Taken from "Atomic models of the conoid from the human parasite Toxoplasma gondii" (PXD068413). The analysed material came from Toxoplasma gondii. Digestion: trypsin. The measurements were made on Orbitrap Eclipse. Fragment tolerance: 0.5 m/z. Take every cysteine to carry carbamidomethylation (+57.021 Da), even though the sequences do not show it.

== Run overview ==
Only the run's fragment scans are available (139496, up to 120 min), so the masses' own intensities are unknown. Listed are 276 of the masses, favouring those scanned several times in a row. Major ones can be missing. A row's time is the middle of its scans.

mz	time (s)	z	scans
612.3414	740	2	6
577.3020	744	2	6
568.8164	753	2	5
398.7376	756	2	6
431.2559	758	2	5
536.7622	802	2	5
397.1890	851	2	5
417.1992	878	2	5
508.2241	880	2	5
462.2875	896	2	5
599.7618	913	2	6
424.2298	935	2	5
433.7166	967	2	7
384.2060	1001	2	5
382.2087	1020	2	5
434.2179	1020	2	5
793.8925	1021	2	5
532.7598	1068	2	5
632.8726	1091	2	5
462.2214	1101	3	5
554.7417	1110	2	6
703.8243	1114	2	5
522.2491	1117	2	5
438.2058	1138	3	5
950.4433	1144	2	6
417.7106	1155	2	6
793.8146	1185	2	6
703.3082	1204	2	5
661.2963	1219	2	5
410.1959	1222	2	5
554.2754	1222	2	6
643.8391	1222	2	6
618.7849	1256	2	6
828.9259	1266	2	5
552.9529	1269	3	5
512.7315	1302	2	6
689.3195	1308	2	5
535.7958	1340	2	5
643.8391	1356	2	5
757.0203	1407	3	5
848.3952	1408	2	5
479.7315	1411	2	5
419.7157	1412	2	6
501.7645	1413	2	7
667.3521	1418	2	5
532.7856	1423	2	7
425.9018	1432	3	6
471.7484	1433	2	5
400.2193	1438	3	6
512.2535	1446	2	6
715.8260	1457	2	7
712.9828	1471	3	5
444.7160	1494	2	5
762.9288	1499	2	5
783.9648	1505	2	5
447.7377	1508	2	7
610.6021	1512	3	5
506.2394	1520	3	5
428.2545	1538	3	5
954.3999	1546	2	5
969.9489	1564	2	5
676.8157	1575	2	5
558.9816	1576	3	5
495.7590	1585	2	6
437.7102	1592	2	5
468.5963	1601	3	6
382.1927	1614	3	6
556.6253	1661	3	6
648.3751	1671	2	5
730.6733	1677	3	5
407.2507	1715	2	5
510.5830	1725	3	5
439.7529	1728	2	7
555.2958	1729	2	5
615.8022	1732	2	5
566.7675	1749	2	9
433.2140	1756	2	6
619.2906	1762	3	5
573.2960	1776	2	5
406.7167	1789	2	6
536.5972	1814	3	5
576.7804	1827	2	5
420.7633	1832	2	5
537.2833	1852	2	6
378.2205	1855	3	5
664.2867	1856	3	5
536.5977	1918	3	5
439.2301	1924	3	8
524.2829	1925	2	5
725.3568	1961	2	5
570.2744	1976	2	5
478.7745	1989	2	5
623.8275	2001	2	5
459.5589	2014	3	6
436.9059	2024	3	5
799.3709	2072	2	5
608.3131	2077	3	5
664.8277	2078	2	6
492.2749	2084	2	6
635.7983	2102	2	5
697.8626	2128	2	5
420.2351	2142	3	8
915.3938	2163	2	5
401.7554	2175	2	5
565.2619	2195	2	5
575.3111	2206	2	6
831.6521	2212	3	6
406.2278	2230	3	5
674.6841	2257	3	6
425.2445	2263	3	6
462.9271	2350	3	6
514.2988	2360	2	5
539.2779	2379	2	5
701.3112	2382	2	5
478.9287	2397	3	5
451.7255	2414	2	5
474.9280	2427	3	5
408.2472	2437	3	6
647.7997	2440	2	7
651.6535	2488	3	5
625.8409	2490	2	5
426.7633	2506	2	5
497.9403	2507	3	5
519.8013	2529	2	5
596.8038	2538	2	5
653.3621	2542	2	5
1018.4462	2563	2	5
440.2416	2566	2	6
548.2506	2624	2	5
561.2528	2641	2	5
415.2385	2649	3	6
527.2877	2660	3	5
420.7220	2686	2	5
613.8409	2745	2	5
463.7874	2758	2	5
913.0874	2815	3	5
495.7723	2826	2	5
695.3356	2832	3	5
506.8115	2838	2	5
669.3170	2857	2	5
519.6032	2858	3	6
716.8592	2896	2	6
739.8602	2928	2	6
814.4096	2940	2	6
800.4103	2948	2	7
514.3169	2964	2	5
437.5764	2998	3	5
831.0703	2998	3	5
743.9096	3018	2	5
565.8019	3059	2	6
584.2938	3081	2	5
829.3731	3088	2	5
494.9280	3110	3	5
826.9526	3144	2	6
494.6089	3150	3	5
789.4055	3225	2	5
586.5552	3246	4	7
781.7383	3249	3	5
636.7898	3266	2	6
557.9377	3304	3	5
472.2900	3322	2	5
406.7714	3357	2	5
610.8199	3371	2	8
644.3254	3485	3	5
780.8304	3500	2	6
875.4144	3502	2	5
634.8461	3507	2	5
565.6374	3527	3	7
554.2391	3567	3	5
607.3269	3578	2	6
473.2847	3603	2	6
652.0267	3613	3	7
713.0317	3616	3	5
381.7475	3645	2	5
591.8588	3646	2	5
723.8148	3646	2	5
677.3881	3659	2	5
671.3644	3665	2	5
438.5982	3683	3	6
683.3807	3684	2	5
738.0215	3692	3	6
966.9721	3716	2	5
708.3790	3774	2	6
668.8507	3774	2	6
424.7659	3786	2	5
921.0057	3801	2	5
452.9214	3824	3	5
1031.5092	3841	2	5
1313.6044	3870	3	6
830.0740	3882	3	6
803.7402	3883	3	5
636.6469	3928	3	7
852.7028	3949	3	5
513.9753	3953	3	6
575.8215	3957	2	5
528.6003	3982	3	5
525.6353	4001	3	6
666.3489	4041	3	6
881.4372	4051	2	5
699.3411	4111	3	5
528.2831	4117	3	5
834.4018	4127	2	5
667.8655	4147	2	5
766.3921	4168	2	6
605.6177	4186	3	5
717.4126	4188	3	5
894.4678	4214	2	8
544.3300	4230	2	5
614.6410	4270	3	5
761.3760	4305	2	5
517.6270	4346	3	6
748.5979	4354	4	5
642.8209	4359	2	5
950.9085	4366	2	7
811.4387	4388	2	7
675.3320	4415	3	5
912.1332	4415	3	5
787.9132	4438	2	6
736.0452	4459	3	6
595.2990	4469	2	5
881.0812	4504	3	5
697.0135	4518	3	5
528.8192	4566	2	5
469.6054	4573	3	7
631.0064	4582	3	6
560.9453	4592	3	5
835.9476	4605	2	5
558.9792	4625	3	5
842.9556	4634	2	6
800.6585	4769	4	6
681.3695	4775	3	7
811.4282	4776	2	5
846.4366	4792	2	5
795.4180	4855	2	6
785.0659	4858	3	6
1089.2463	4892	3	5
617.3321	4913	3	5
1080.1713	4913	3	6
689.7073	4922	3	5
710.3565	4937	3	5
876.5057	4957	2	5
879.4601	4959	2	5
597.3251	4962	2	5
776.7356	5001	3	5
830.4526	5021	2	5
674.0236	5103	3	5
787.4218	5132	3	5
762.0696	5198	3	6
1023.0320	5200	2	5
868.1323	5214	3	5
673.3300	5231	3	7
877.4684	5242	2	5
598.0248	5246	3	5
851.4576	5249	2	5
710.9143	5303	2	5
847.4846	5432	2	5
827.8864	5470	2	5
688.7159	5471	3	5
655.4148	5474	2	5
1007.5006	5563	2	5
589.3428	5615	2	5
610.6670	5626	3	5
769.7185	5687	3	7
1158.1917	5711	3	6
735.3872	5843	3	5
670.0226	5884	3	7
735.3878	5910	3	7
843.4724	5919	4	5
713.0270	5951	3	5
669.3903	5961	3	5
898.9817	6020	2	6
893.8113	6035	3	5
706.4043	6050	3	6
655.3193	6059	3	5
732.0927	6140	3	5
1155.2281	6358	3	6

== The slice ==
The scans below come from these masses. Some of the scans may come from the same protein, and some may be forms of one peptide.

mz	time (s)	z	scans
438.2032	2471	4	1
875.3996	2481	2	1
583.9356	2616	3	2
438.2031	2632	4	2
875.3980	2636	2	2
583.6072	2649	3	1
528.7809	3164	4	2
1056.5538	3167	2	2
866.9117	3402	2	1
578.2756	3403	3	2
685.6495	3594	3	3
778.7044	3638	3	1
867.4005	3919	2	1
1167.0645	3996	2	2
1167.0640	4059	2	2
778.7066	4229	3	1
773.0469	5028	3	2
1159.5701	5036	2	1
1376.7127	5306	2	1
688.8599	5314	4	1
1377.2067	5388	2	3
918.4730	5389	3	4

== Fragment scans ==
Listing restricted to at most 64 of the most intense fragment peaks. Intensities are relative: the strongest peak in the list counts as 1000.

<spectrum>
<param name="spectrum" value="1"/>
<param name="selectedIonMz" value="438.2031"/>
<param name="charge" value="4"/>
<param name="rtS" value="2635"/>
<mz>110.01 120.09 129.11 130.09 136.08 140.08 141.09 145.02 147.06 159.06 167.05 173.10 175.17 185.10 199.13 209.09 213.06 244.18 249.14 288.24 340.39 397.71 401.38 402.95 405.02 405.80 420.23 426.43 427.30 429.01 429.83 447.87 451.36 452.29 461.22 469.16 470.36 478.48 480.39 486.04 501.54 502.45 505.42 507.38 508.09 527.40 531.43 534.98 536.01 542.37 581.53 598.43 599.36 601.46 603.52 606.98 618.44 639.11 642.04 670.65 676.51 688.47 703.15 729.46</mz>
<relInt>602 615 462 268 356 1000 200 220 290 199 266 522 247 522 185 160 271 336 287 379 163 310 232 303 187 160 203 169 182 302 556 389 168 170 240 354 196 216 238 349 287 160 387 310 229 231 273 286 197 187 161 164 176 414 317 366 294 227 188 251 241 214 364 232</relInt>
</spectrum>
Putative peptide: ETN(deam)GAAHFLEHM(ox)TFK 90%
From: Peptidase M16 family potein, putative (TGME49_236210, A0A125YS93)
Assigned peaks: 147.06 [y1], 542.37 [y4], 340.39 [y5 2+], 461.22 [y7 2+], 534.98 [y8 2+], 603.52 [y9 2+], 639.11 [y10 2+], 703.15 [y12 2+], 469.16 [y12 3+], 507.38 [y13 3+], 129.11 [y1-H2O], 213.06 [b2-H2O], 402.95 [b4 or y9 3+], 110.01 [imm(H)], 120.09 [imm(F)]

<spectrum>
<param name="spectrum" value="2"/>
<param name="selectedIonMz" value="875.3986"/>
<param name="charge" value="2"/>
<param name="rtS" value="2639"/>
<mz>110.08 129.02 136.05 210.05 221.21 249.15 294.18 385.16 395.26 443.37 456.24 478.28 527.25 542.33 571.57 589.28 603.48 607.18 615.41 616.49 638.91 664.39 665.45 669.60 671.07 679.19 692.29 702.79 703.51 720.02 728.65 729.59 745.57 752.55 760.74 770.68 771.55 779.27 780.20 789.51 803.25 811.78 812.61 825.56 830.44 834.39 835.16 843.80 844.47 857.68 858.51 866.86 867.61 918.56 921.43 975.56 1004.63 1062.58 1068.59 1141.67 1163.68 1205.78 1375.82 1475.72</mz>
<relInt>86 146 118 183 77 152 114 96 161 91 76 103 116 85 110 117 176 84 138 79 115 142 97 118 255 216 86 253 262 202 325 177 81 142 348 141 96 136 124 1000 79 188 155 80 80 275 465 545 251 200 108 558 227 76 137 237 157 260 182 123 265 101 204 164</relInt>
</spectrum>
The same neutral mass as scan 1, in a different charge state and at about the same time. Recurring here: scan 1's y4, y9 2+, y10 2+ and y12 2+.
Putative peptide: ETN(deam)GAAHFLEHM(ox)TFK 98%
From: Peptidase M16 family potein, putative (TGME49_236210, A0A125YS93)
Assigned peaks: 294.18 [y2], 395.26 [y3], 542.33 [y4], 679.19 [y5], 921.43 [y7], 1068.59 [y8], 1205.78 [y9], 603.48 [y9 2+], 638.91 [y10 2+], 702.79 [y12 2+], 760.74 [y13 2+], 728.65 [b13 2+], 129.02 [y1-H2O], 385.16 [b4-H2O], 456.24 [b5-H2O], 527.25 [b6-H2O], 664.39 [b7-H2O], 866.86 [parent-H2O 2+], 110.08 [imm(H)]

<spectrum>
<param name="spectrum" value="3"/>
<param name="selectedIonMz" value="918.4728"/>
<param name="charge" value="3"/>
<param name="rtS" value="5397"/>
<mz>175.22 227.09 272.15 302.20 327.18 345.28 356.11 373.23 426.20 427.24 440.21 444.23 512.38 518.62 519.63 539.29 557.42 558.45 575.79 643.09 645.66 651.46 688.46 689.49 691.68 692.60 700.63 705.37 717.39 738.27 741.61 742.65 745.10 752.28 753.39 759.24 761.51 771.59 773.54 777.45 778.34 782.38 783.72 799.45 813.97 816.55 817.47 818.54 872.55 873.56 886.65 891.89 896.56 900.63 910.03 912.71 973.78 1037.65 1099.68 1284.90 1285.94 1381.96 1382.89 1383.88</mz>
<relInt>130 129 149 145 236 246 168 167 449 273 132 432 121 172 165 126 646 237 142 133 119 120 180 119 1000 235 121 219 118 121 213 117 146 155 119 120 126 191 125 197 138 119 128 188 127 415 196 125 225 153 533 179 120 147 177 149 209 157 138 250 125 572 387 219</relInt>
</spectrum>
Putative peptide: SVDAAIPEEAFNQPPTLTTTLPN(deam)GIR 95%
From: Peptidase M16 family potein, putative (TGME49_236210, A0A125YS93)
Assigned peaks: 175.22 [y1], 345.28 [y3], 771.59 [y7], 872.55 [y8], 973.78 [y9], 1284.90 [y12], 643.09 [y12 2+], 1381.96 [y13], 691.68 [y13 2+], 302.20 [b3], 373.23 [b4], 444.23 [b5], 426.20 [b5-H2O], 539.29 [b6-H2O or y5-H2O], 557.42 [y5 or b6], 873.56 [y8 13C], 1285.94 [y12 13C], 1382.89 [y13 13C]

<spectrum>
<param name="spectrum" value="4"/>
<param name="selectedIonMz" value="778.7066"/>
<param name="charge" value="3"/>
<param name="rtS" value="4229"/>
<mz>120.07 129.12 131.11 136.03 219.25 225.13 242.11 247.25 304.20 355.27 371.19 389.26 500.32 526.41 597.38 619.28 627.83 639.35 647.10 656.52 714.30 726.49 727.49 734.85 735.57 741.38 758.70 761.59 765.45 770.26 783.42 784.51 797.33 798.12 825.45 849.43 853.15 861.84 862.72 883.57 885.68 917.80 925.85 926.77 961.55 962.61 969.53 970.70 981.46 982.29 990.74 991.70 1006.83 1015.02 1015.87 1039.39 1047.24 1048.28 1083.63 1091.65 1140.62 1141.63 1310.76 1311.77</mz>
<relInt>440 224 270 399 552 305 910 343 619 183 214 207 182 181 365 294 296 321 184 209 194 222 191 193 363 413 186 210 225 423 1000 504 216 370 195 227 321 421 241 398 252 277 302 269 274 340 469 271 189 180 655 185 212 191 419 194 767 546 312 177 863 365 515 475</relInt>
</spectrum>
Putative peptide: IQLEQEIENM(ox)GAHLN(deam)AYTSR 95%
From: Peptidase M16 family potein, putative (TGME49_236210, A0A125YS93)
Assigned peaks: 526.41 [y4], 597.38 [y5], 825.45 [y7], 962.61 [y8], 619.28 [y11 2+], 797.33 [y14 2+], 861.84 [y15 2+], 925.85 [y16 2+], 990.74 [y17 2+], 1047.24 [y18 2+], 242.11 [b2], 355.27 [b3], 981.46 [y17-H2O 2+], 136.03 [imm(Y)]

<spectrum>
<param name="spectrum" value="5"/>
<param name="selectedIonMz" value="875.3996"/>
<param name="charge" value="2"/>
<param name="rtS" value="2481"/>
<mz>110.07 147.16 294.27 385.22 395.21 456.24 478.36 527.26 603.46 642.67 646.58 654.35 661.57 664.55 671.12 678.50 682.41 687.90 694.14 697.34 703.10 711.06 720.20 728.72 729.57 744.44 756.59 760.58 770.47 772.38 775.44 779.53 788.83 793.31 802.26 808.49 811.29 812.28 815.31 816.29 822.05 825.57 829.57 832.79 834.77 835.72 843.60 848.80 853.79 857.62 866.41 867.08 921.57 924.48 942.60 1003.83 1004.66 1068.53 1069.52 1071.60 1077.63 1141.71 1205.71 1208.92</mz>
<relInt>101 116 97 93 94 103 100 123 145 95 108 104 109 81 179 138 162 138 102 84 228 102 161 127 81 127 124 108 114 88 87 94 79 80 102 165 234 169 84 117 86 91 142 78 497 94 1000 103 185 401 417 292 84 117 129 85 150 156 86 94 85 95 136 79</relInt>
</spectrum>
Same neutral mass as scan 1, at another charge, but 3 min earlier. Shared peaks include that scan's y1, y9 2+ and y12 2+.
Putative peptide: ETN(deam)GAAHFLEHM(ox)TFK 95%
From: Peptidase M16 family potein, putative (TGME49_236210, A0A125YS93)
Assigned peaks: 147.16 [y1], 294.27 [y2], 395.21 [y3], 808.49 [y6], 921.57 [y7], 1068.53 [y8], 1205.71 [y9], 603.46 [y9 2+], 703.10 [y12 2+], 760.58 [y13 2+], 682.41 [b7], 829.57 [b8], 942.60 [b9], 1071.60 [b10], 678.50 [b12 2+], 385.22 [b4-H2O], 456.24 [b5-H2O], 527.26 [b6-H2O], 924.48 [b9-H2O], 793.31 [b14-H2O 2+], 654.35 [a7], 866.41 [parent-H2O 2+], 110.07 [imm(H)], 1069.52 [y8 13C]

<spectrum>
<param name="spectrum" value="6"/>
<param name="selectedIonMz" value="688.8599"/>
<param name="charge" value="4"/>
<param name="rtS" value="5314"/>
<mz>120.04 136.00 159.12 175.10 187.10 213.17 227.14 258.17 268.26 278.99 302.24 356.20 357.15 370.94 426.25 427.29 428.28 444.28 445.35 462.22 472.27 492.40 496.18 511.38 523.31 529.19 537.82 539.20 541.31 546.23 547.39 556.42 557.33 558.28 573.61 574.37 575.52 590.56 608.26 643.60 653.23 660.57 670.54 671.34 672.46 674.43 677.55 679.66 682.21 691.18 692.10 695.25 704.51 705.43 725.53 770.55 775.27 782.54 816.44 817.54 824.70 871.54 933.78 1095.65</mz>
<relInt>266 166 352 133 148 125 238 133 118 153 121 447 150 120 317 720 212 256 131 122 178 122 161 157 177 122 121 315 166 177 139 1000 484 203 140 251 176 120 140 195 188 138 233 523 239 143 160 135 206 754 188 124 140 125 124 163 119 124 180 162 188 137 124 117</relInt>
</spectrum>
Against scan 3, this peptide measures about 0.99 Da lighter. Recurring here: scan 3's b3, b5 and y1.
Putative peptide: SVDAAIPEEAFNQPPTLTTTLPNGIR 90%
From: Peptidase M16 family potein, putative (TGME49_236210, A0A125YS93)
Assigned peaks: 175.10 [y1], 556.42 [y5], 770.55 [y7], 871.54 [y8], 691.18 [y13 2+], 187.10 [b2], 302.24 [b3], 444.28 [b5], 426.25 [b5-H2O], 159.12 [a2], 539.20 [b6-H2O or y5-NH3], 120.04 [imm(F)]

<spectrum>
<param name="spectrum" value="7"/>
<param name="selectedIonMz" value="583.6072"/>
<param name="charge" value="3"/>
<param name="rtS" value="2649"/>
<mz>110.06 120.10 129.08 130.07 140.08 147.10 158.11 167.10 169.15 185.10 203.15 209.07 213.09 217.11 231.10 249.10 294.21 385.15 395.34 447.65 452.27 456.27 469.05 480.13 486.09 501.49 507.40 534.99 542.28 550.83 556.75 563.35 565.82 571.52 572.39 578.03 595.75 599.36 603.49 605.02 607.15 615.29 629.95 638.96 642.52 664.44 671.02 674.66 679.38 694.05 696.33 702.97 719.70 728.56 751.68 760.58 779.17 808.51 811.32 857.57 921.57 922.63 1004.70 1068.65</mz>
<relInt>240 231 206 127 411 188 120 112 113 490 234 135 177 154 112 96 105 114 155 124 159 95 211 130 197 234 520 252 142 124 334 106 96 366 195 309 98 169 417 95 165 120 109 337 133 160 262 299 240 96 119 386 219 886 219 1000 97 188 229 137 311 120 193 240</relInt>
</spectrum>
Against scan 2, this peptide measures about 0.98 Da lighter. Shared peaks include scan 2's y3, y4, y5, y7, y8, y9 2+, y10 2+ and y12 2+.
Putative peptide: ETNGAAHFLEHM(ox)TFK 99%
From: Peptidase M16 family potein, putative (TGME49_236210, A0A125YS93)
Assigned peaks: 147.10 [y1], 294.21 [y2], 395.34 [y3], 542.28 [y4], 679.38 [y5], 808.51 [y6], 921.57 [y7], 1068.65 [y8], 603.49 [y9 2+], 638.96 [y10 2+], 674.66 [y11 2+], 702.97 [y12 2+], 507.40 [y13 3+], 231.10 [b2], 728.56 [b13 2+], 213.09 [b2-H2O], 385.15 [b4-NH3], 456.27 [b5-NH3], 203.15 [a2], 578.03 [parent-H2O 3+], 110.06 [imm(H)], 120.10 [imm(F)], 922.63 [y7 13C]

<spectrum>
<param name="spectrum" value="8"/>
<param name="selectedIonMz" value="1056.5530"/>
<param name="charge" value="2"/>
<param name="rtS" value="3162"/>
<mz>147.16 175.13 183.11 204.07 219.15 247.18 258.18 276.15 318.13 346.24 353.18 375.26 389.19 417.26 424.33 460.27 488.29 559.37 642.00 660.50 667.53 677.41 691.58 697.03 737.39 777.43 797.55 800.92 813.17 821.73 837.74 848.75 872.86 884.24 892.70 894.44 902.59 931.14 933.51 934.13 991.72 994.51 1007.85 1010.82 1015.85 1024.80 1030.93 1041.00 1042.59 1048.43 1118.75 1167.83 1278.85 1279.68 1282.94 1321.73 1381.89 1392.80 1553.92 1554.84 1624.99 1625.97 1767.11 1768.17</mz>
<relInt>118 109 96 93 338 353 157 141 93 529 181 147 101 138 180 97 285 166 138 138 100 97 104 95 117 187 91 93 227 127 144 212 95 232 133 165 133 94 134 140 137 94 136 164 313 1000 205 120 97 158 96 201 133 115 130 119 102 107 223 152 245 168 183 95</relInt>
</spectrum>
Putative peptide: M(ox)VVAAAGDVDHKELTALVEK 99%
From: Peptidase M16 family potein, putative (TGME49_236210, A0A125YS93)
Assigned peaks: 147.16 [y1], 276.15 [y2], 375.26 [y3], 660.50 [y6], 902.59 [y8], 1030.93 [y9], 1167.83 [y10], 1282.94 [y11], 642.00 [y11 2+], 1381.89 [y12], 691.58 [y12 2+], 848.75 [y16 2+], 1767.11 [y17], 884.24 [y17 2+], 933.51 [y18 2+], 247.18 [b2], 346.24 [b3], 417.26 [b4], 258.18 [y2-H2O], 1321.73 [b13-H2O], 219.15 [a2], 318.13 [a3], 389.19 [a4], 460.27 [a5], 488.29 [b5 or y4], 559.37 [b6 or y5], 777.43 [y14 2+ or b15 2+], 813.17 [y15 2+ or b16 2+], 1553.92 [y14 or b15], 1624.99 [y15 or b16], 1768.17 [y17 13C]

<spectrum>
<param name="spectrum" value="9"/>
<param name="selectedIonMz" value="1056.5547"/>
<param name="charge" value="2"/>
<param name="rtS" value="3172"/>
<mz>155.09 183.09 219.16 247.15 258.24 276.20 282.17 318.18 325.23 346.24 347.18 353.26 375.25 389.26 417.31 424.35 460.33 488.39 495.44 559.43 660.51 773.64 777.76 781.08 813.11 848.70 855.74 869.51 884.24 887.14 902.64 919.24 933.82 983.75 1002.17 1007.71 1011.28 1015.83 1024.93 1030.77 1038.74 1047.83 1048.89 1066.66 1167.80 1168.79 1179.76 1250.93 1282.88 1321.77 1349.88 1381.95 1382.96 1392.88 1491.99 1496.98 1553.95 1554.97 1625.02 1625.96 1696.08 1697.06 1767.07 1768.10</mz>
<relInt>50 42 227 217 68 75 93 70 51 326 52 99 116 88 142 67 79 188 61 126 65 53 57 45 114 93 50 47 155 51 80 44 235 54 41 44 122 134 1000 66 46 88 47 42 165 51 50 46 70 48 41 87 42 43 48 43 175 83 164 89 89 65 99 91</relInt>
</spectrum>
Same precursor as scan 8 and at about the same time. Recurring here: that scan's y9, y10, y11, y12, y16 2+, y17, y17 2+ and y18 2+.
Putative peptide: M(ox)VVAAAGDVDHKELTALVEK 99%
From: Peptidase M16 family potein, putative (TGME49_236210, A0A125YS93)
Assigned peaks: 276.20 [y2], 375.25 [y3], 660.51 [y6], 773.64 [y7], 902.64 [y8], 1030.77 [y9], 1167.80 [y10], 1282.88 [y11], 1381.95 [y12], 1496.98 [y13], 1553.95 [y14], 1625.02 [y15], 1696.08 [y16], 848.70 [y16 2+], 1767.07 [y17], 884.24 [y17 2+], 933.82 [y18 2+], 247.15 [b2], 346.24 [b3], 417.31 [b4], 919.24 [b18 2+], 258.24 [y2-H2O], 1321.77 [b13-H2O], 219.16 [a2], 318.18 [a3], 389.26 [a4], 460.33 [a5], 488.39 [b5 or y4], 559.43 [b6 or y5], 813.11 [y15 2+ or b16 2+], 1047.83 [parent-H2O 2+], 1168.79 [y10 13C], 1382.96 [y12 13C], 1554.97 [y14 13C], 1625.96 [y15 13C], 1697.06 [y16 13C], 1768.10 [y17 13C]

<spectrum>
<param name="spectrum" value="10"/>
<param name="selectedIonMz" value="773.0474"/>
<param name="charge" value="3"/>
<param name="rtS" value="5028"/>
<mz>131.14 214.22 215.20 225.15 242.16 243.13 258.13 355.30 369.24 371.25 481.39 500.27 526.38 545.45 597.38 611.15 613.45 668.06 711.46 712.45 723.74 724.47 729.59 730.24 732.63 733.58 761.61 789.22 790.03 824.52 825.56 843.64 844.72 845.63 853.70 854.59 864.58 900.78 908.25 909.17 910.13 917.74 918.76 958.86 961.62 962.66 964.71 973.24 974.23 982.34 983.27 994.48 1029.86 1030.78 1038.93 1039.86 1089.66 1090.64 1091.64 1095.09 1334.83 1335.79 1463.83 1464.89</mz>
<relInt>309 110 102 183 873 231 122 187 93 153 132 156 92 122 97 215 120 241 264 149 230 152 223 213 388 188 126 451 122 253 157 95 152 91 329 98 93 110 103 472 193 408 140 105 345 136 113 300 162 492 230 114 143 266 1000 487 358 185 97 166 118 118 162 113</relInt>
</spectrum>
Relative to scan 4, the neutral mass is about 16.98 Da lighter. The peaks in common include scan 4's b2, b3, y4 and y5. Moved by the same mass, divided by the ion's charge: that scan's y11 2+ to 611.15, y14 2+ to 789.22, y15 2+ to 853.70, y16 2+ to 917.74, y17 2+ to 982.34.
Putative peptide: IQLEQEIENMGAHLNAYTSR 99%
From: Peptidase M16 family potein, putative (TGME49_236210, A0A125YS93)
Assigned peaks: 526.38 [y4], 597.38 [y5], 711.46 [y6], 824.52 [y7], 961.62 [y8], 481.39 [y8 2+], 1089.66 [y10], 545.45 [y10 2+], 611.15 [y11 2+], 1334.83 [y12], 668.06 [y12 2+], 1463.83 [y13], 732.63 [y13 2+], 789.22 [y14 2+], 853.70 [y15 2+], 917.74 [y16 2+], 982.34 [y17 2+], 1038.93 [y18 2+], 242.16 [b2], 355.30 [b3], 225.15 [b2-NH3], 724.47 [b6-NH3], 214.22 [a2], 712.45 [y6 13C], 825.56 [y7 13C], 962.66 [y8 13C], 1090.64 [y10 13C], 1335.79 [y12 13C], 1464.89 [y13 13C]

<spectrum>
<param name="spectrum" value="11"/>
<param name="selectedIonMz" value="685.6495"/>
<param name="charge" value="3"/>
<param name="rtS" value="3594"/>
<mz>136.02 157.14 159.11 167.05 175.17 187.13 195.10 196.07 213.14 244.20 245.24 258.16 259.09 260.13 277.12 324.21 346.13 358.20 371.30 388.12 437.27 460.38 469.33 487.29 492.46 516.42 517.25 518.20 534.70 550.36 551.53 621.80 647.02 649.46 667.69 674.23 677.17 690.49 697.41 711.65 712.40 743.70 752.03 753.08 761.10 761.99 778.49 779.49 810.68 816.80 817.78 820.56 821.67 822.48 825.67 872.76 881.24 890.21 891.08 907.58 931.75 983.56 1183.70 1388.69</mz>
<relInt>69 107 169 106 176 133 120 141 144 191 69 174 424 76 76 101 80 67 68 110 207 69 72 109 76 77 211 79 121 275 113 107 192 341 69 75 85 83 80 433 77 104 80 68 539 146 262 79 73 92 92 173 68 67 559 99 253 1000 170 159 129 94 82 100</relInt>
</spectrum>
Putative peptide: EM(ox)EEVERQTEEVIFDR 99%
From: Peptidase M16 family potein, putative (TGME49_236210, A0A125YS93)
Assigned peaks: 175.17 [y1], 437.27 [y3], 550.36 [y4], 649.46 [y5], 778.49 [y6], 907.58 [y7], 647.02 [y10 2+], 711.65 [y11 2+], 761.10 [y12 2+], 825.67 [y13 2+], 890.21 [y14 2+], 277.12 [b2], 460.38 [b7 2+], 157.14 [y1-H2O], 752.03 [y12-H2O 2+], 259.09 [b2-H2O], 388.12 [b3-H2O], 517.25 [b4-H2O], 518.20 [b4-H2O 13C], 551.53 [y4 13C], 779.49 [y6 13C]

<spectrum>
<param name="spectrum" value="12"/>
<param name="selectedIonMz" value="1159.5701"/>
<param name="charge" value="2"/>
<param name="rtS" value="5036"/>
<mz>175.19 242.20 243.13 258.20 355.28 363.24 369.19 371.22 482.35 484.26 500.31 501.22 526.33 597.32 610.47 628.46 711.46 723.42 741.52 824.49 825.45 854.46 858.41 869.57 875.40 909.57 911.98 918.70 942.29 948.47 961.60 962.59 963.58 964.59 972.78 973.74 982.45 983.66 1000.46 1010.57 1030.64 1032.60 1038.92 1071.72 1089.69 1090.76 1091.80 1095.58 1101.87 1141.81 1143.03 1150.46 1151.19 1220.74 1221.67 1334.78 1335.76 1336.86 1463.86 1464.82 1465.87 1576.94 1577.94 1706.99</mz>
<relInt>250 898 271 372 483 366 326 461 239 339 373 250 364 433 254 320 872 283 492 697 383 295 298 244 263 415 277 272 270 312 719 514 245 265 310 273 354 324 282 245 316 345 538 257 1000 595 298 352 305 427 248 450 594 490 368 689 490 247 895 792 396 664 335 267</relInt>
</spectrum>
Putative peptide: IQLEQEIENMGAHLNAYTSR via the M+1 peak 95%; or IQLEQEIEN(deam)MGAHLNAYTSR 5%
From: Peptidase M16 family potein, putative (TGME49_236210, A0A125YS93)
Assigned peaks for the leading candidate: 175.19 [y1], 363.24 [y3], 526.33 [y4], 597.32 [y5], 711.46 [y6], 824.49 [y7], 961.60 [y8], 1032.60 [y9], 1089.69 [y10], 1220.74 [y11], 1334.78 [y12], 1463.86 [y13], 1576.94 [y14], 1038.92 [y18 2+], 242.20 [b2], 355.28 [b3], 484.26 [b4], 741.52 [b6], 854.46 [b7], 1071.72 [y10-H2O], 723.42 [b6-H2O or y13-H2O 2+], 1150.46 [parent-H2O 2+], 825.45 [y7 13C], 962.59 [y8 13C], 1090.76 [y10 13C], 1221.67 [y11 13C], 1335.76 [y12 13C], 1464.82 [y13 13C], 1577.94 [y14 13C]

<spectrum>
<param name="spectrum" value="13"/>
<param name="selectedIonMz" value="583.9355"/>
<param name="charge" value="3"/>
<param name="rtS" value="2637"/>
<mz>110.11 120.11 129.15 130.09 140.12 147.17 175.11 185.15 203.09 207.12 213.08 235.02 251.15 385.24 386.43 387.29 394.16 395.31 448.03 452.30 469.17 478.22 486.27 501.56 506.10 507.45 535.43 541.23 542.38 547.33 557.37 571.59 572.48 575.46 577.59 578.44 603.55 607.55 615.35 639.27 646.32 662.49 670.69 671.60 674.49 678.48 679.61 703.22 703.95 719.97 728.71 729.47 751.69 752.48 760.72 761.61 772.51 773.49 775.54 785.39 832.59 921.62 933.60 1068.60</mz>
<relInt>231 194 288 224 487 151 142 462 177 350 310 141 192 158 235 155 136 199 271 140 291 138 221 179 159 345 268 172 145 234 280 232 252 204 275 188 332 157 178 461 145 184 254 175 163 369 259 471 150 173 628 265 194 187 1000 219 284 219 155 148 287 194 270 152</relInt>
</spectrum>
Same neutral mass as scan 5, in a different charge state, but 3 min later. Recurring here: scan 5's b12 2+, y1, y3, y7, y8, y9 2+, y12 2+ and y13 2+.
Putative peptide: ETN(deam)GAAHFLEHM(ox)TFK 85%
From: Peptidase M16 family potein, putative (TGME49_236210, A0A125YS93)
Assigned peaks: 147.17 [y1], 395.31 [y3], 921.62 [y7], 1068.60 [y8], 603.55 [y9 2+], 639.27 [y10 2+], 674.49 [y11 2+], 703.22 [y12 2+], 469.17 [y12 3+], 760.72 [y13 2+], 507.45 [y13 3+], 541.23 [y14 3+], 678.48 [b12 2+], 728.71 [b13 2+], 129.15 [y1-H2O], 213.08 [b2-H2O], 719.97 [b13-H2O 2+], 203.09 [a2], 110.11 [imm(H)], 120.11 [imm(F)]

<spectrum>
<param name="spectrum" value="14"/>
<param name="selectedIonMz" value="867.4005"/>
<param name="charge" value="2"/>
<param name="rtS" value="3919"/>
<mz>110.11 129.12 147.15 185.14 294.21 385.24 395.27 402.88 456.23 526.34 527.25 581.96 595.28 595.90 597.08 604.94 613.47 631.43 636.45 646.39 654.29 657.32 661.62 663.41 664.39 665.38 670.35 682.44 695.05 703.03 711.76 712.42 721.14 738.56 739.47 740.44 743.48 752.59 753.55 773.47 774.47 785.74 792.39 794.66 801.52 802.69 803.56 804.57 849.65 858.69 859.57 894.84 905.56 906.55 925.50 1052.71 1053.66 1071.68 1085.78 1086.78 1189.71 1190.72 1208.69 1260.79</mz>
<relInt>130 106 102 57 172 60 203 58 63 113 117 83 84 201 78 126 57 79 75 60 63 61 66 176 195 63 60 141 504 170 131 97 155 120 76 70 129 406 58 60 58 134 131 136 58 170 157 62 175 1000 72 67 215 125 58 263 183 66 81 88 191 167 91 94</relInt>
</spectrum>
Against scan 2, this peptide measures about 16.00 Da lighter. The peaks in common include scan 2's y2 and y3. Shifted by that mass, divided by the ion's charge: that scan's b13 2+ to 721.14, y4 to 526.34, y5 to 663.41, y7 to 905.56, y8 to 1052.71.
Putative peptide: ETN(deam)GAAHFLEHMTFK 98%
From: Peptidase M16 family potein, putative (TGME49_236210, A0A125YS93)
Assigned peaks: 147.15 [y1], 294.21 [y2], 395.27 [y3], 526.34 [y4], 663.41 [y5], 792.39 [y6], 905.56 [y7], 1052.71 [y8], 1189.71 [y9], 595.28 [y9 2+], 1260.79 [y10], 695.05 [y12 2+], 752.59 [y13 2+], 682.44 [b7], 1071.68 [b10], 1208.69 [b11], 604.94 [b11 2+], 670.35 [b12 2+], 721.14 [b13 2+], 129.12 [y1-H2O], 646.39 [y5-NH3], 743.48 [y13-H2O 2+], 385.24 [b4-H2O], 456.23 [b5-H2O], 527.25 [b6-H2O], 664.39 [b7-H2O], 925.50 [b9-NH3], 654.29 [a7], 801.52 [a8], 858.69 [parent-H2O 2+], 110.11 [imm(H)], 906.55 [y7 13C], 1053.66 [y8 13C], 1190.72 [y9 13C]

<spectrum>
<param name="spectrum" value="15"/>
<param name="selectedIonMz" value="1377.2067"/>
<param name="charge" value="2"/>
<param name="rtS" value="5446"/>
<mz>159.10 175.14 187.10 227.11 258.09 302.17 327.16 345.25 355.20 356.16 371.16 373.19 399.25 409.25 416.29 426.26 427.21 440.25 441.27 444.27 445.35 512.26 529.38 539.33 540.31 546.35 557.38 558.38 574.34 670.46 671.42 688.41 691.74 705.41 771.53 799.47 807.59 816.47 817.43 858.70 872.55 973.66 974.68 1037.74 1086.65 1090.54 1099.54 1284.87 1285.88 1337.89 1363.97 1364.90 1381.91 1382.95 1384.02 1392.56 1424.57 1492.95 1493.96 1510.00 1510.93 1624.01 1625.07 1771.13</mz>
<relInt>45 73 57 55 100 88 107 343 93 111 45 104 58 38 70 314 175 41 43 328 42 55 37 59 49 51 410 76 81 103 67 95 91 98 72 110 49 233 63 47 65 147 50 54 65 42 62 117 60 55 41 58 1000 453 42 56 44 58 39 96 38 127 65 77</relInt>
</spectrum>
The same neutral mass as scan 3, at another charge. The peaks in common include scan 3's y1, y3, y7, y8, y9, y12, y13 and y13 2+.
Putative peptide: SVDAAIPEEAFNQPPTLTTTLPN(deam)GIR 95%
From: Peptidase M16 family potein, putative (TGME49_236210, A0A125YS93)
Assigned peaks: 175.14 [y1], 345.25 [y3], 670.46 [y6], 771.53 [y7], 872.55 [y8], 973.66 [y9], 1086.65 [y10], 1284.87 [y12], 1381.91 [y13], 691.74 [y13 2+], 1510.00 [y14], 1624.01 [y15], 1771.13 [y16], 187.10 [b2], 302.17 [b3], 373.19 [b4], 444.27 [b5], 327.16 [y3-H2O], 1363.97 [y13-H2O], 1364.90 [y13-NH3], 1492.95 [y14-NH3], 355.20 [b4-H2O], 356.16 [b4-NH3], 426.26 [b5-H2O], 159.10 [a2], 416.29 [a5], 529.38 [a6], 557.38 [y5 or b6], 445.35 [b5 13C], 974.68 [y9 13C], 1285.88 [y12 13C], 1382.95 [y13 13C], 1493.96 [y14-NH3 13C], 1510.93 [y14 13C], 1625.07 [y15 13C]

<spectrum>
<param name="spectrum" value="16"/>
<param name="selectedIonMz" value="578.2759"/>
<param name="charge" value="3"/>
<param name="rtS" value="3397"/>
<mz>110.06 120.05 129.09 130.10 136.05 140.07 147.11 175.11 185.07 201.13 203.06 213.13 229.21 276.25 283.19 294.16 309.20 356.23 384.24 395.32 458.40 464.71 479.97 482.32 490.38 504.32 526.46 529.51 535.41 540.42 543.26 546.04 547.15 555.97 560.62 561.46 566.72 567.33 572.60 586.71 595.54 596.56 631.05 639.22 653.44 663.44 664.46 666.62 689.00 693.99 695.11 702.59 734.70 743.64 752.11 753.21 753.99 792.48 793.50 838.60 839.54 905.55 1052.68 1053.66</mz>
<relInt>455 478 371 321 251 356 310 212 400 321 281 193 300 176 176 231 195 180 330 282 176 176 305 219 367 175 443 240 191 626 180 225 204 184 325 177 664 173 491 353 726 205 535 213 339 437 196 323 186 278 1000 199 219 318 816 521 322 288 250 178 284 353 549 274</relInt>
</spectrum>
Against scan 14, the neutral mass is about 0.98 Da lighter. Recurring here: scan 14's y4, y5, y6, y7, y8, y9 2+, y12 2+ and y13 2+.
Putative peptide: ETNGAAHFLEHMTFK 99%
From: Peptidase M16 family potein, putative (TGME49_236210, A0A125YS93)
Assigned peaks: 147.11 [y1], 294.16 [y2], 395.32 [y3], 526.46 [y4], 663.44 [y5], 792.48 [y6], 905.55 [y7], 1052.68 [y8], 595.54 [y9 2+], 631.05 [y10 2+], 666.62 [y11 2+], 695.11 [y12 2+], 752.11 [y13 2+], 276.25 [y2-H2O], 213.13 [b2-H2O], 203.06 [a2], 572.60 [parent-H2O 3+], 110.06 [imm(H)], 120.05 [imm(F)], 664.46 [y5 13C], 1053.66 [y8 13C]

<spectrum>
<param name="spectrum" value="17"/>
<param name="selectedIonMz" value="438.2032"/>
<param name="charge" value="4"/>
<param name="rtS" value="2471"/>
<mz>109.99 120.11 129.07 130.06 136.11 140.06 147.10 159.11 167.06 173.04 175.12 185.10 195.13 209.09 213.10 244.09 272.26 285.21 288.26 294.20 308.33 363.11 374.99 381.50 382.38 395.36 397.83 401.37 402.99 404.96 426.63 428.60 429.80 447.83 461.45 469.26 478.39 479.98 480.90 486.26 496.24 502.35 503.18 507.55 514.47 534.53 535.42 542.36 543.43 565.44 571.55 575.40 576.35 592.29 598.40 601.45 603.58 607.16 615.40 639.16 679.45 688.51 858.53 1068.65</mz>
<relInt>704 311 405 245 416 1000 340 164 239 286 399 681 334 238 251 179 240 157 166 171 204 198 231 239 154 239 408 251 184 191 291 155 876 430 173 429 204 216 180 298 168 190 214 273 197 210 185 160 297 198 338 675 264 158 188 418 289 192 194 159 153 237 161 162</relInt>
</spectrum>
The same precursor as scan 1, but 3 min earlier. Shared peaks include scan 1's y1, y4, y7 2+, y9 2+, y10 2+, y12 3+ and y13 3+.
Putative peptide: ETN(deam)GAAHFLEHM(ox)TFK 80%
From: Peptidase M16 family potein, putative (TGME49_236210, A0A125YS93), if the peptide is right
Assigned peaks: 147.10 [y1], 294.20 [y2], 395.36 [y3], 542.36 [y4], 679.45 [y5], 404.96 [y6 2+], 461.45 [y7 2+], 1068.65 [y8], 603.58 [y9 2+], 639.16 [y10 2+], 469.26 [y12 3+], 507.55 [y13 3+], 129.07 [y1-H2O], 213.10 [b2-H2O], 402.99 [b4 or y9 3+], 109.99 [imm(H)], 120.11 [imm(F)]

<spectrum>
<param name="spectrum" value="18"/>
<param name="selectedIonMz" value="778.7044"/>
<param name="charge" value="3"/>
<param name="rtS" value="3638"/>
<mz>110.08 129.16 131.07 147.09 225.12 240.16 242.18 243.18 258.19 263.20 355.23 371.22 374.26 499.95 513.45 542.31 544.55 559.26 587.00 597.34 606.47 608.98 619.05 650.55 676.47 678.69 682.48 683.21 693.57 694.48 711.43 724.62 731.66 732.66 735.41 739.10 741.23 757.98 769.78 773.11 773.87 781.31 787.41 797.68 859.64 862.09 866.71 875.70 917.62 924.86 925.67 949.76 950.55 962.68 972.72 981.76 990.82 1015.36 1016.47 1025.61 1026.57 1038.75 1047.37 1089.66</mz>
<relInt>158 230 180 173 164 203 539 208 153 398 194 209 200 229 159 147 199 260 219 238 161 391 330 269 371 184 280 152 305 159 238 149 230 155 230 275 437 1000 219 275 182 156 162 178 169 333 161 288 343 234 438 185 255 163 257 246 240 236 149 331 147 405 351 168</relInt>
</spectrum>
The same precursor as scan 4, but 10 min earlier. A modification may sit on another residue here, which would move the fragments between the two sites. The peaks in common include that scan's b3, y5, y11 2+, y14 2+, y15 2+, y16 2+, y17 2+ and y18 2+.
Putative peptide: IQLEQEIEN(deam)M(ox)GAHLNAYTSR 90%
From: Peptidase M16 family potein, putative (TGME49_236210, A0A125YS93)
Assigned peaks: 597.34 [y5], 711.43 [y6], 1089.66 [y10], 619.05 [y11 2+], 676.47 [y12 2+], 797.68 [y14 2+], 862.09 [y15 2+], 925.67 [y16 2+], 990.82 [y17 2+], 1047.37 [y18 2+], 242.18 [b2], 355.23 [b3], 225.12 [b2-NH3], 773.11 [parent-H2O 3+], 110.08 [imm(H)]

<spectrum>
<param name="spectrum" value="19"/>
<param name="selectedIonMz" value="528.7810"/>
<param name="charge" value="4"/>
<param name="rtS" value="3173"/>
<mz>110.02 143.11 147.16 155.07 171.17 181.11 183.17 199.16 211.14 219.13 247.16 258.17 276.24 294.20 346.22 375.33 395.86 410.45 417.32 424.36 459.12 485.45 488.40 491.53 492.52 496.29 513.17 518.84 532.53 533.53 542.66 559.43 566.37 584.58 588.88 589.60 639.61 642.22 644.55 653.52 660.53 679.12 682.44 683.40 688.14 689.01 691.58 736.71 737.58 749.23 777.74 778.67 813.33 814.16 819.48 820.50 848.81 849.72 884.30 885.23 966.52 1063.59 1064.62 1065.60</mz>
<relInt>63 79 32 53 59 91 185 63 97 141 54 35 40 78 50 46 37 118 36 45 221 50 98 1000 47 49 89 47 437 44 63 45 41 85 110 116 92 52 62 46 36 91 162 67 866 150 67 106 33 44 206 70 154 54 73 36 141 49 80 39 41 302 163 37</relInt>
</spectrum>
Same neutral mass as scan 9, at another charge and at about the same time. The peaks in common include that scan's b2, b3, b4, y2, y3, y6, y16 2+ and y17 2+.
Putative peptide: M(ox)VVAAAGDVDHKELTALVEK 99%
From: Peptidase M16 family potein, putative (TGME49_236210, A0A125YS93)
Assigned peaks: 147.16 [y1], 276.24 [y2], 375.33 [y3], 660.53 [y6], 584.58 [y10 2+], 691.58 [y12 2+], 848.81 [y16 2+], 884.30 [y17 2+], 589.60 [y17 3+], 247.16 [b2], 346.22 [b3], 417.32 [b4], 258.17 [y2-H2O], 682.44 [y12-H2O 2+], 219.13 [a2], 488.40 [y4 or b5], 777.74 [y14 2+ or b15 2+], 813.33 [y15 2+ or b16 2+], 110.02 [imm(H)]

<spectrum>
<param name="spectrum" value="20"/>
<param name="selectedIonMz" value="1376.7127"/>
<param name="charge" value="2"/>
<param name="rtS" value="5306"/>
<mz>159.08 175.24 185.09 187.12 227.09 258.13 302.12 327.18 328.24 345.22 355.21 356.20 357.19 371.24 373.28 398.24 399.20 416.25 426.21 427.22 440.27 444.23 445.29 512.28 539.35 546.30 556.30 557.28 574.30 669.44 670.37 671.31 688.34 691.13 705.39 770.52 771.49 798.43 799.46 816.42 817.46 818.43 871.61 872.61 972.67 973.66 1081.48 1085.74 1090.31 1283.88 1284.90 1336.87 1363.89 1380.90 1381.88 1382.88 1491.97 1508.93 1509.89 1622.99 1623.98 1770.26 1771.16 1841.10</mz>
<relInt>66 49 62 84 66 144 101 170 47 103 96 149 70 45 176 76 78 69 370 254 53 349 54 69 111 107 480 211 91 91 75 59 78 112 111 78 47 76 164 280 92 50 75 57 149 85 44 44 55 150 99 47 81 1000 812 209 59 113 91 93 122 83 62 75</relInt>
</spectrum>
The same neutral mass as scan 6, in a different charge state and at about the same time. Shared peaks include that scan's b2, b3, b5, y1, y5, y7, y8 and y13 2+.
Putative peptide: SVDAAIPEEAFNQPPTLTTTLPNGIR 99%
From: Peptidase M16 family potein, putative (TGME49_236210, A0A125YS93)
Assigned peaks: 175.24 [y1], 556.30 [y5], 669.44 [y6], 770.52 [y7], 871.61 [y8], 972.67 [y9], 1085.74 [y10], 1283.88 [y12], 1380.90 [y13], 691.13 [y13 2+], 1508.93 [y14], 1622.99 [y15], 1770.26 [y16], 1841.10 [y17], 187.12 [b2], 302.12 [b3], 373.28 [b4], 444.23 [b5], 327.18 [y3-H2O], 1363.89 [y13-NH3], 1491.97 [y14-NH3], 355.21 [b4-H2O], 356.20 [b4-NH3], 426.21 [b5-H2O], 159.08 [a2], 416.25 [a5], 345.22 [y3 or a4], 539.35 [b6-H2O or y5-NH3], 445.29 [b5 13C], 771.49 [y7 13C], 973.66 [y9 13C], 1284.90 [y12 13C], 1381.88 [y13 13C], 1509.89 [y14 13C], 1771.16 [y16 13C]

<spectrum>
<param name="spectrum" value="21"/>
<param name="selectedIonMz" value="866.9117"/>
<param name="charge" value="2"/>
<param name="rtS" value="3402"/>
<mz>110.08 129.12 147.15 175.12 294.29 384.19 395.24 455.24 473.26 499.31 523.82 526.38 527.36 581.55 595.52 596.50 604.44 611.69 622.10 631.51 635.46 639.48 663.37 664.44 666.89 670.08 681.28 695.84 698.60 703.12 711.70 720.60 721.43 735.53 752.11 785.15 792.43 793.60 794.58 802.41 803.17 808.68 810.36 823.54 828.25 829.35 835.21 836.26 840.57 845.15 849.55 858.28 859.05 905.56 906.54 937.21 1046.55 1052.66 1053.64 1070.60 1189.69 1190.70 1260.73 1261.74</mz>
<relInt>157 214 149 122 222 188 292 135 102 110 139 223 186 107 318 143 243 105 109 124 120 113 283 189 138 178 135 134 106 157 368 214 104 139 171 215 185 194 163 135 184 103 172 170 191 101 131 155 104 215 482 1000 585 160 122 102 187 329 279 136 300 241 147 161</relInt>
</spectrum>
The same neutral mass as scan 16, in a different charge state and at about the same time. Shared peaks include scan 16's y3, y4, y5, y6, y7, y8, y9 2+ and y13 2+.
Putative peptide: ETNGAAHFLEHMTFK 99%
From: Peptidase M16 family potein, putative (TGME49_236210, A0A125YS93)
Assigned peaks: 147.15 [y1], 294.29 [y2], 395.24 [y3], 526.38 [y4], 663.37 [y5], 792.43 [y6], 905.56 [y7], 1052.66 [y8], 1189.69 [y9], 595.52 [y9 2+], 1260.73 [y10], 752.11 [y13 2+], 802.41 [y14 2+], 473.26 [b5], 681.28 [b7], 1070.60 [b10], 129.12 [y1-H2O], 384.19 [b4-H2O], 455.24 [b5-H2O], 810.36 [b8-H2O], 858.28 [parent-H2O 2+], 110.08 [imm(H)], 1053.64 [y8 13C], 1190.70 [y9 13C]

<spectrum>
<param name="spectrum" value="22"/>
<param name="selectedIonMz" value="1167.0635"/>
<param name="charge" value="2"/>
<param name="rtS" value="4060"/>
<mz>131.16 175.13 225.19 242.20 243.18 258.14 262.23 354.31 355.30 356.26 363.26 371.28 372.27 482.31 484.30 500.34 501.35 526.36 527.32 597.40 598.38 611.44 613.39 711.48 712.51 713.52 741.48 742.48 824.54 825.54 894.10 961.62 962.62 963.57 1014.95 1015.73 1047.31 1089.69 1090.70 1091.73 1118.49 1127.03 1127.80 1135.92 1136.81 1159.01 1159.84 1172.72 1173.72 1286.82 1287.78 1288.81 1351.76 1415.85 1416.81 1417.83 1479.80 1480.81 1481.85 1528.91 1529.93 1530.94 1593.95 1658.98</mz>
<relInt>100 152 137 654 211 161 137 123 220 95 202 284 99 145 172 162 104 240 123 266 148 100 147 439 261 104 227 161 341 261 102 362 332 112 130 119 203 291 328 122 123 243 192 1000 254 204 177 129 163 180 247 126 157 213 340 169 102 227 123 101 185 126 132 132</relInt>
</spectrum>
Compared with scan 18, the neutral mass is about 0.98 Da lighter. Recurring here: scan 18's b2, b3, y5, y6 and y10.
Putative peptide: IQLEQEIENM(ox)GAHLNAYTSR 99%
From: Peptidase M16 family potein, putative (TGME49_236210, A0A125YS93)
Assigned peaks: 175.13 [y1], 262.23 [y2], 363.26 [y3], 526.36 [y4], 597.40 [y5], 711.48 [y6], 824.54 [y7], 961.62 [y8], 1089.69 [y10], 1479.80 [y13], 242.20 [b2], 355.30 [b3], 484.30 [b4], 741.48 [b6], 225.19 [b2-NH3], 712.51 [y6 13C]

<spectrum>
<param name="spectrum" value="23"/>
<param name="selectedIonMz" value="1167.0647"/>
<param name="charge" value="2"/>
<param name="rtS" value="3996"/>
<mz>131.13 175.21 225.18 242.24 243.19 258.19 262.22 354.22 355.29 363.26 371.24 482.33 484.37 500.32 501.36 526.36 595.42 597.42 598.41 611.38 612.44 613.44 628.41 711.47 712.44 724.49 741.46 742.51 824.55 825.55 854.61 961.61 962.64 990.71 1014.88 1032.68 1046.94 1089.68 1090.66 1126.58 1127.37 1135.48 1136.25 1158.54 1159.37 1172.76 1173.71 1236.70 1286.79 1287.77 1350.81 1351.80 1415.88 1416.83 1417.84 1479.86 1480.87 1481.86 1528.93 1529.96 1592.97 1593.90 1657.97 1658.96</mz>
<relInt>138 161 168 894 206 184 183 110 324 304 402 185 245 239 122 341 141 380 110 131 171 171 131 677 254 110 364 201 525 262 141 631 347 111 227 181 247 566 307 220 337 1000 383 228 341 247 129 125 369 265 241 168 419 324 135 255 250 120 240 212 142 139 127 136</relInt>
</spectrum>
Same precursor as scan 22. Recurring here: scan 22's y3, y4, y5, y6, y7, y8, y10 and y13.
Putative peptide: IQLEQEIENM(ox)GAHLNAYTSR 99%
From: Peptidase M16 family potein, putative (TGME49_236210, A0A125YS93)
Assigned peaks: 175.21 [y1], 262.22 [y2], 363.26 [y3], 526.36 [y4], 597.42 [y5], 711.47 [y6], 824.55 [y7], 961.61 [y8], 1032.68 [y9], 1089.68 [y10], 1236.70 [y11], 1350.81 [y12], 1479.86 [y13], 1592.97 [y14], 1046.94 [y18 2+], 242.24 [b2], 355.29 [b3], 484.37 [b4], 612.44 [b5], 741.46 [b6], 854.61 [b7], 225.18 [b2-NH3], 595.42 [b5-NH3], 724.49 [b6-NH3], 598.41 [y5 13C], 712.44 [y6 13C], 742.51 [b6 13C], 825.55 [y7 13C], 962.64 [y8 13C], 1090.66 [y10 13C], 1351.80 [y12 13C], 1480.87 [y13 13C], 1593.90 [y14 13C]

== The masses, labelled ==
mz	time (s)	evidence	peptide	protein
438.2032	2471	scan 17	ETN(deam)GAAHFLEHM(ox)TFK (uncertain)	Peptidase M16 family potein, putative (A0A125YS93), if the peptide is right
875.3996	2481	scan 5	ETN(deam)GAAHFLEHM(ox)TFK	Peptidase M16 family potein, putative (A0A125YS93)
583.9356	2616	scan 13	ETN(deam)GAAHFLEHM(ox)TFK	Peptidase M16 family potein, putative (A0A125YS93)
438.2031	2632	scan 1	ETN(deam)GAAHFLEHM(ox)TFK	Peptidase M16 family potein, putative (A0A125YS93)
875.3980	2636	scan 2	ETN(deam)GAAHFLEHM(ox)TFK	Peptidase M16 family potein, putative (A0A125YS93)
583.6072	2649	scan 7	ETNGAAHFLEHM(ox)TFK	Peptidase M16 family potein, putative (A0A125YS93)
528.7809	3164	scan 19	M(ox)VVAAAGDVDHKELTALVEK	Peptidase M16 family potein, putative (A0A125YS93)
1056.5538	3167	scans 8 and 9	M(ox)VVAAAGDVDHKELTALVEK	Peptidase M16 family potein, putative (A0A125YS93)
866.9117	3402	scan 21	ETNGAAHFLEHMTFK	Peptidase M16 family potein, putative (A0A125YS93)
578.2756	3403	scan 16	ETNGAAHFLEHMTFK	Peptidase M16 family potein, putative (A0A125YS93)
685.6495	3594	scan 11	EM(ox)EEVERQTEEVIFDR	Peptidase M16 family potein, putative (A0A125YS93)
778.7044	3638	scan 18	IQLEQEIEN(deam)M(ox)GAHLNAYTSR	Peptidase M16 family potein, putative (A0A125YS93)
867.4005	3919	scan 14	ETN(deam)GAAHFLEHMTFK	Peptidase M16 family potein, putative (A0A125YS93)
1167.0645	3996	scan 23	IQLEQEIENM(ox)GAHLNAYTSR	Peptidase M16 family potein, putative (A0A125YS93)
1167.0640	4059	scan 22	IQLEQEIENM(ox)GAHLNAYTSR	Peptidase M16 family potein, putative (A0A125YS93)
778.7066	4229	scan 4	IQLEQEIENM(ox)GAHLN(deam)AYTSR	Peptidase M16 family potein, putative (A0A125YS93)
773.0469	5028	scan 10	IQLEQEIENMGAHLNAYTSR	Peptidase M16 family potein, putative (A0A125YS93)
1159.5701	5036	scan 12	IQLEQEIENMGAHLNAYTSR via the M+1 peak	Peptidase M16 family potein, putative (A0A125YS93)
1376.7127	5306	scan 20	SVDAAIPEEAFNQPPTLTTTLPNGIR	Peptidase M16 family potein, putative (A0A125YS93)
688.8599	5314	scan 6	SVDAAIPEEAFNQPPTLTTTLPNGIR	Peptidase M16 family potein, putative (A0A125YS93)
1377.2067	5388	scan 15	SVDAAIPEEAFNQPPTLTTTLPN(deam)GIR	Peptidase M16 family potein, putative (A0A125YS93)
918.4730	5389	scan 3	SVDAAIPEEAFNQPPTLTTTLPN(deam)GIR	Peptidase M16 family potein, putative (A0A125YS93)

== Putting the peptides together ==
- Scans 1, 2, 3, 4, 5, 6, 7, 8, 9, 10, 11, 12, 13, 14, 15, 16, 18, 19, 20, 21, 22 and 23: 5 peptides of Peptidase M16 family potein, putative (TGME49_236210, A0A125YS93). These scans cover residues 54-79, 107-121, 129-148, 193-208 and 251-270 of its 509 residues. Scan 17 may belong here too.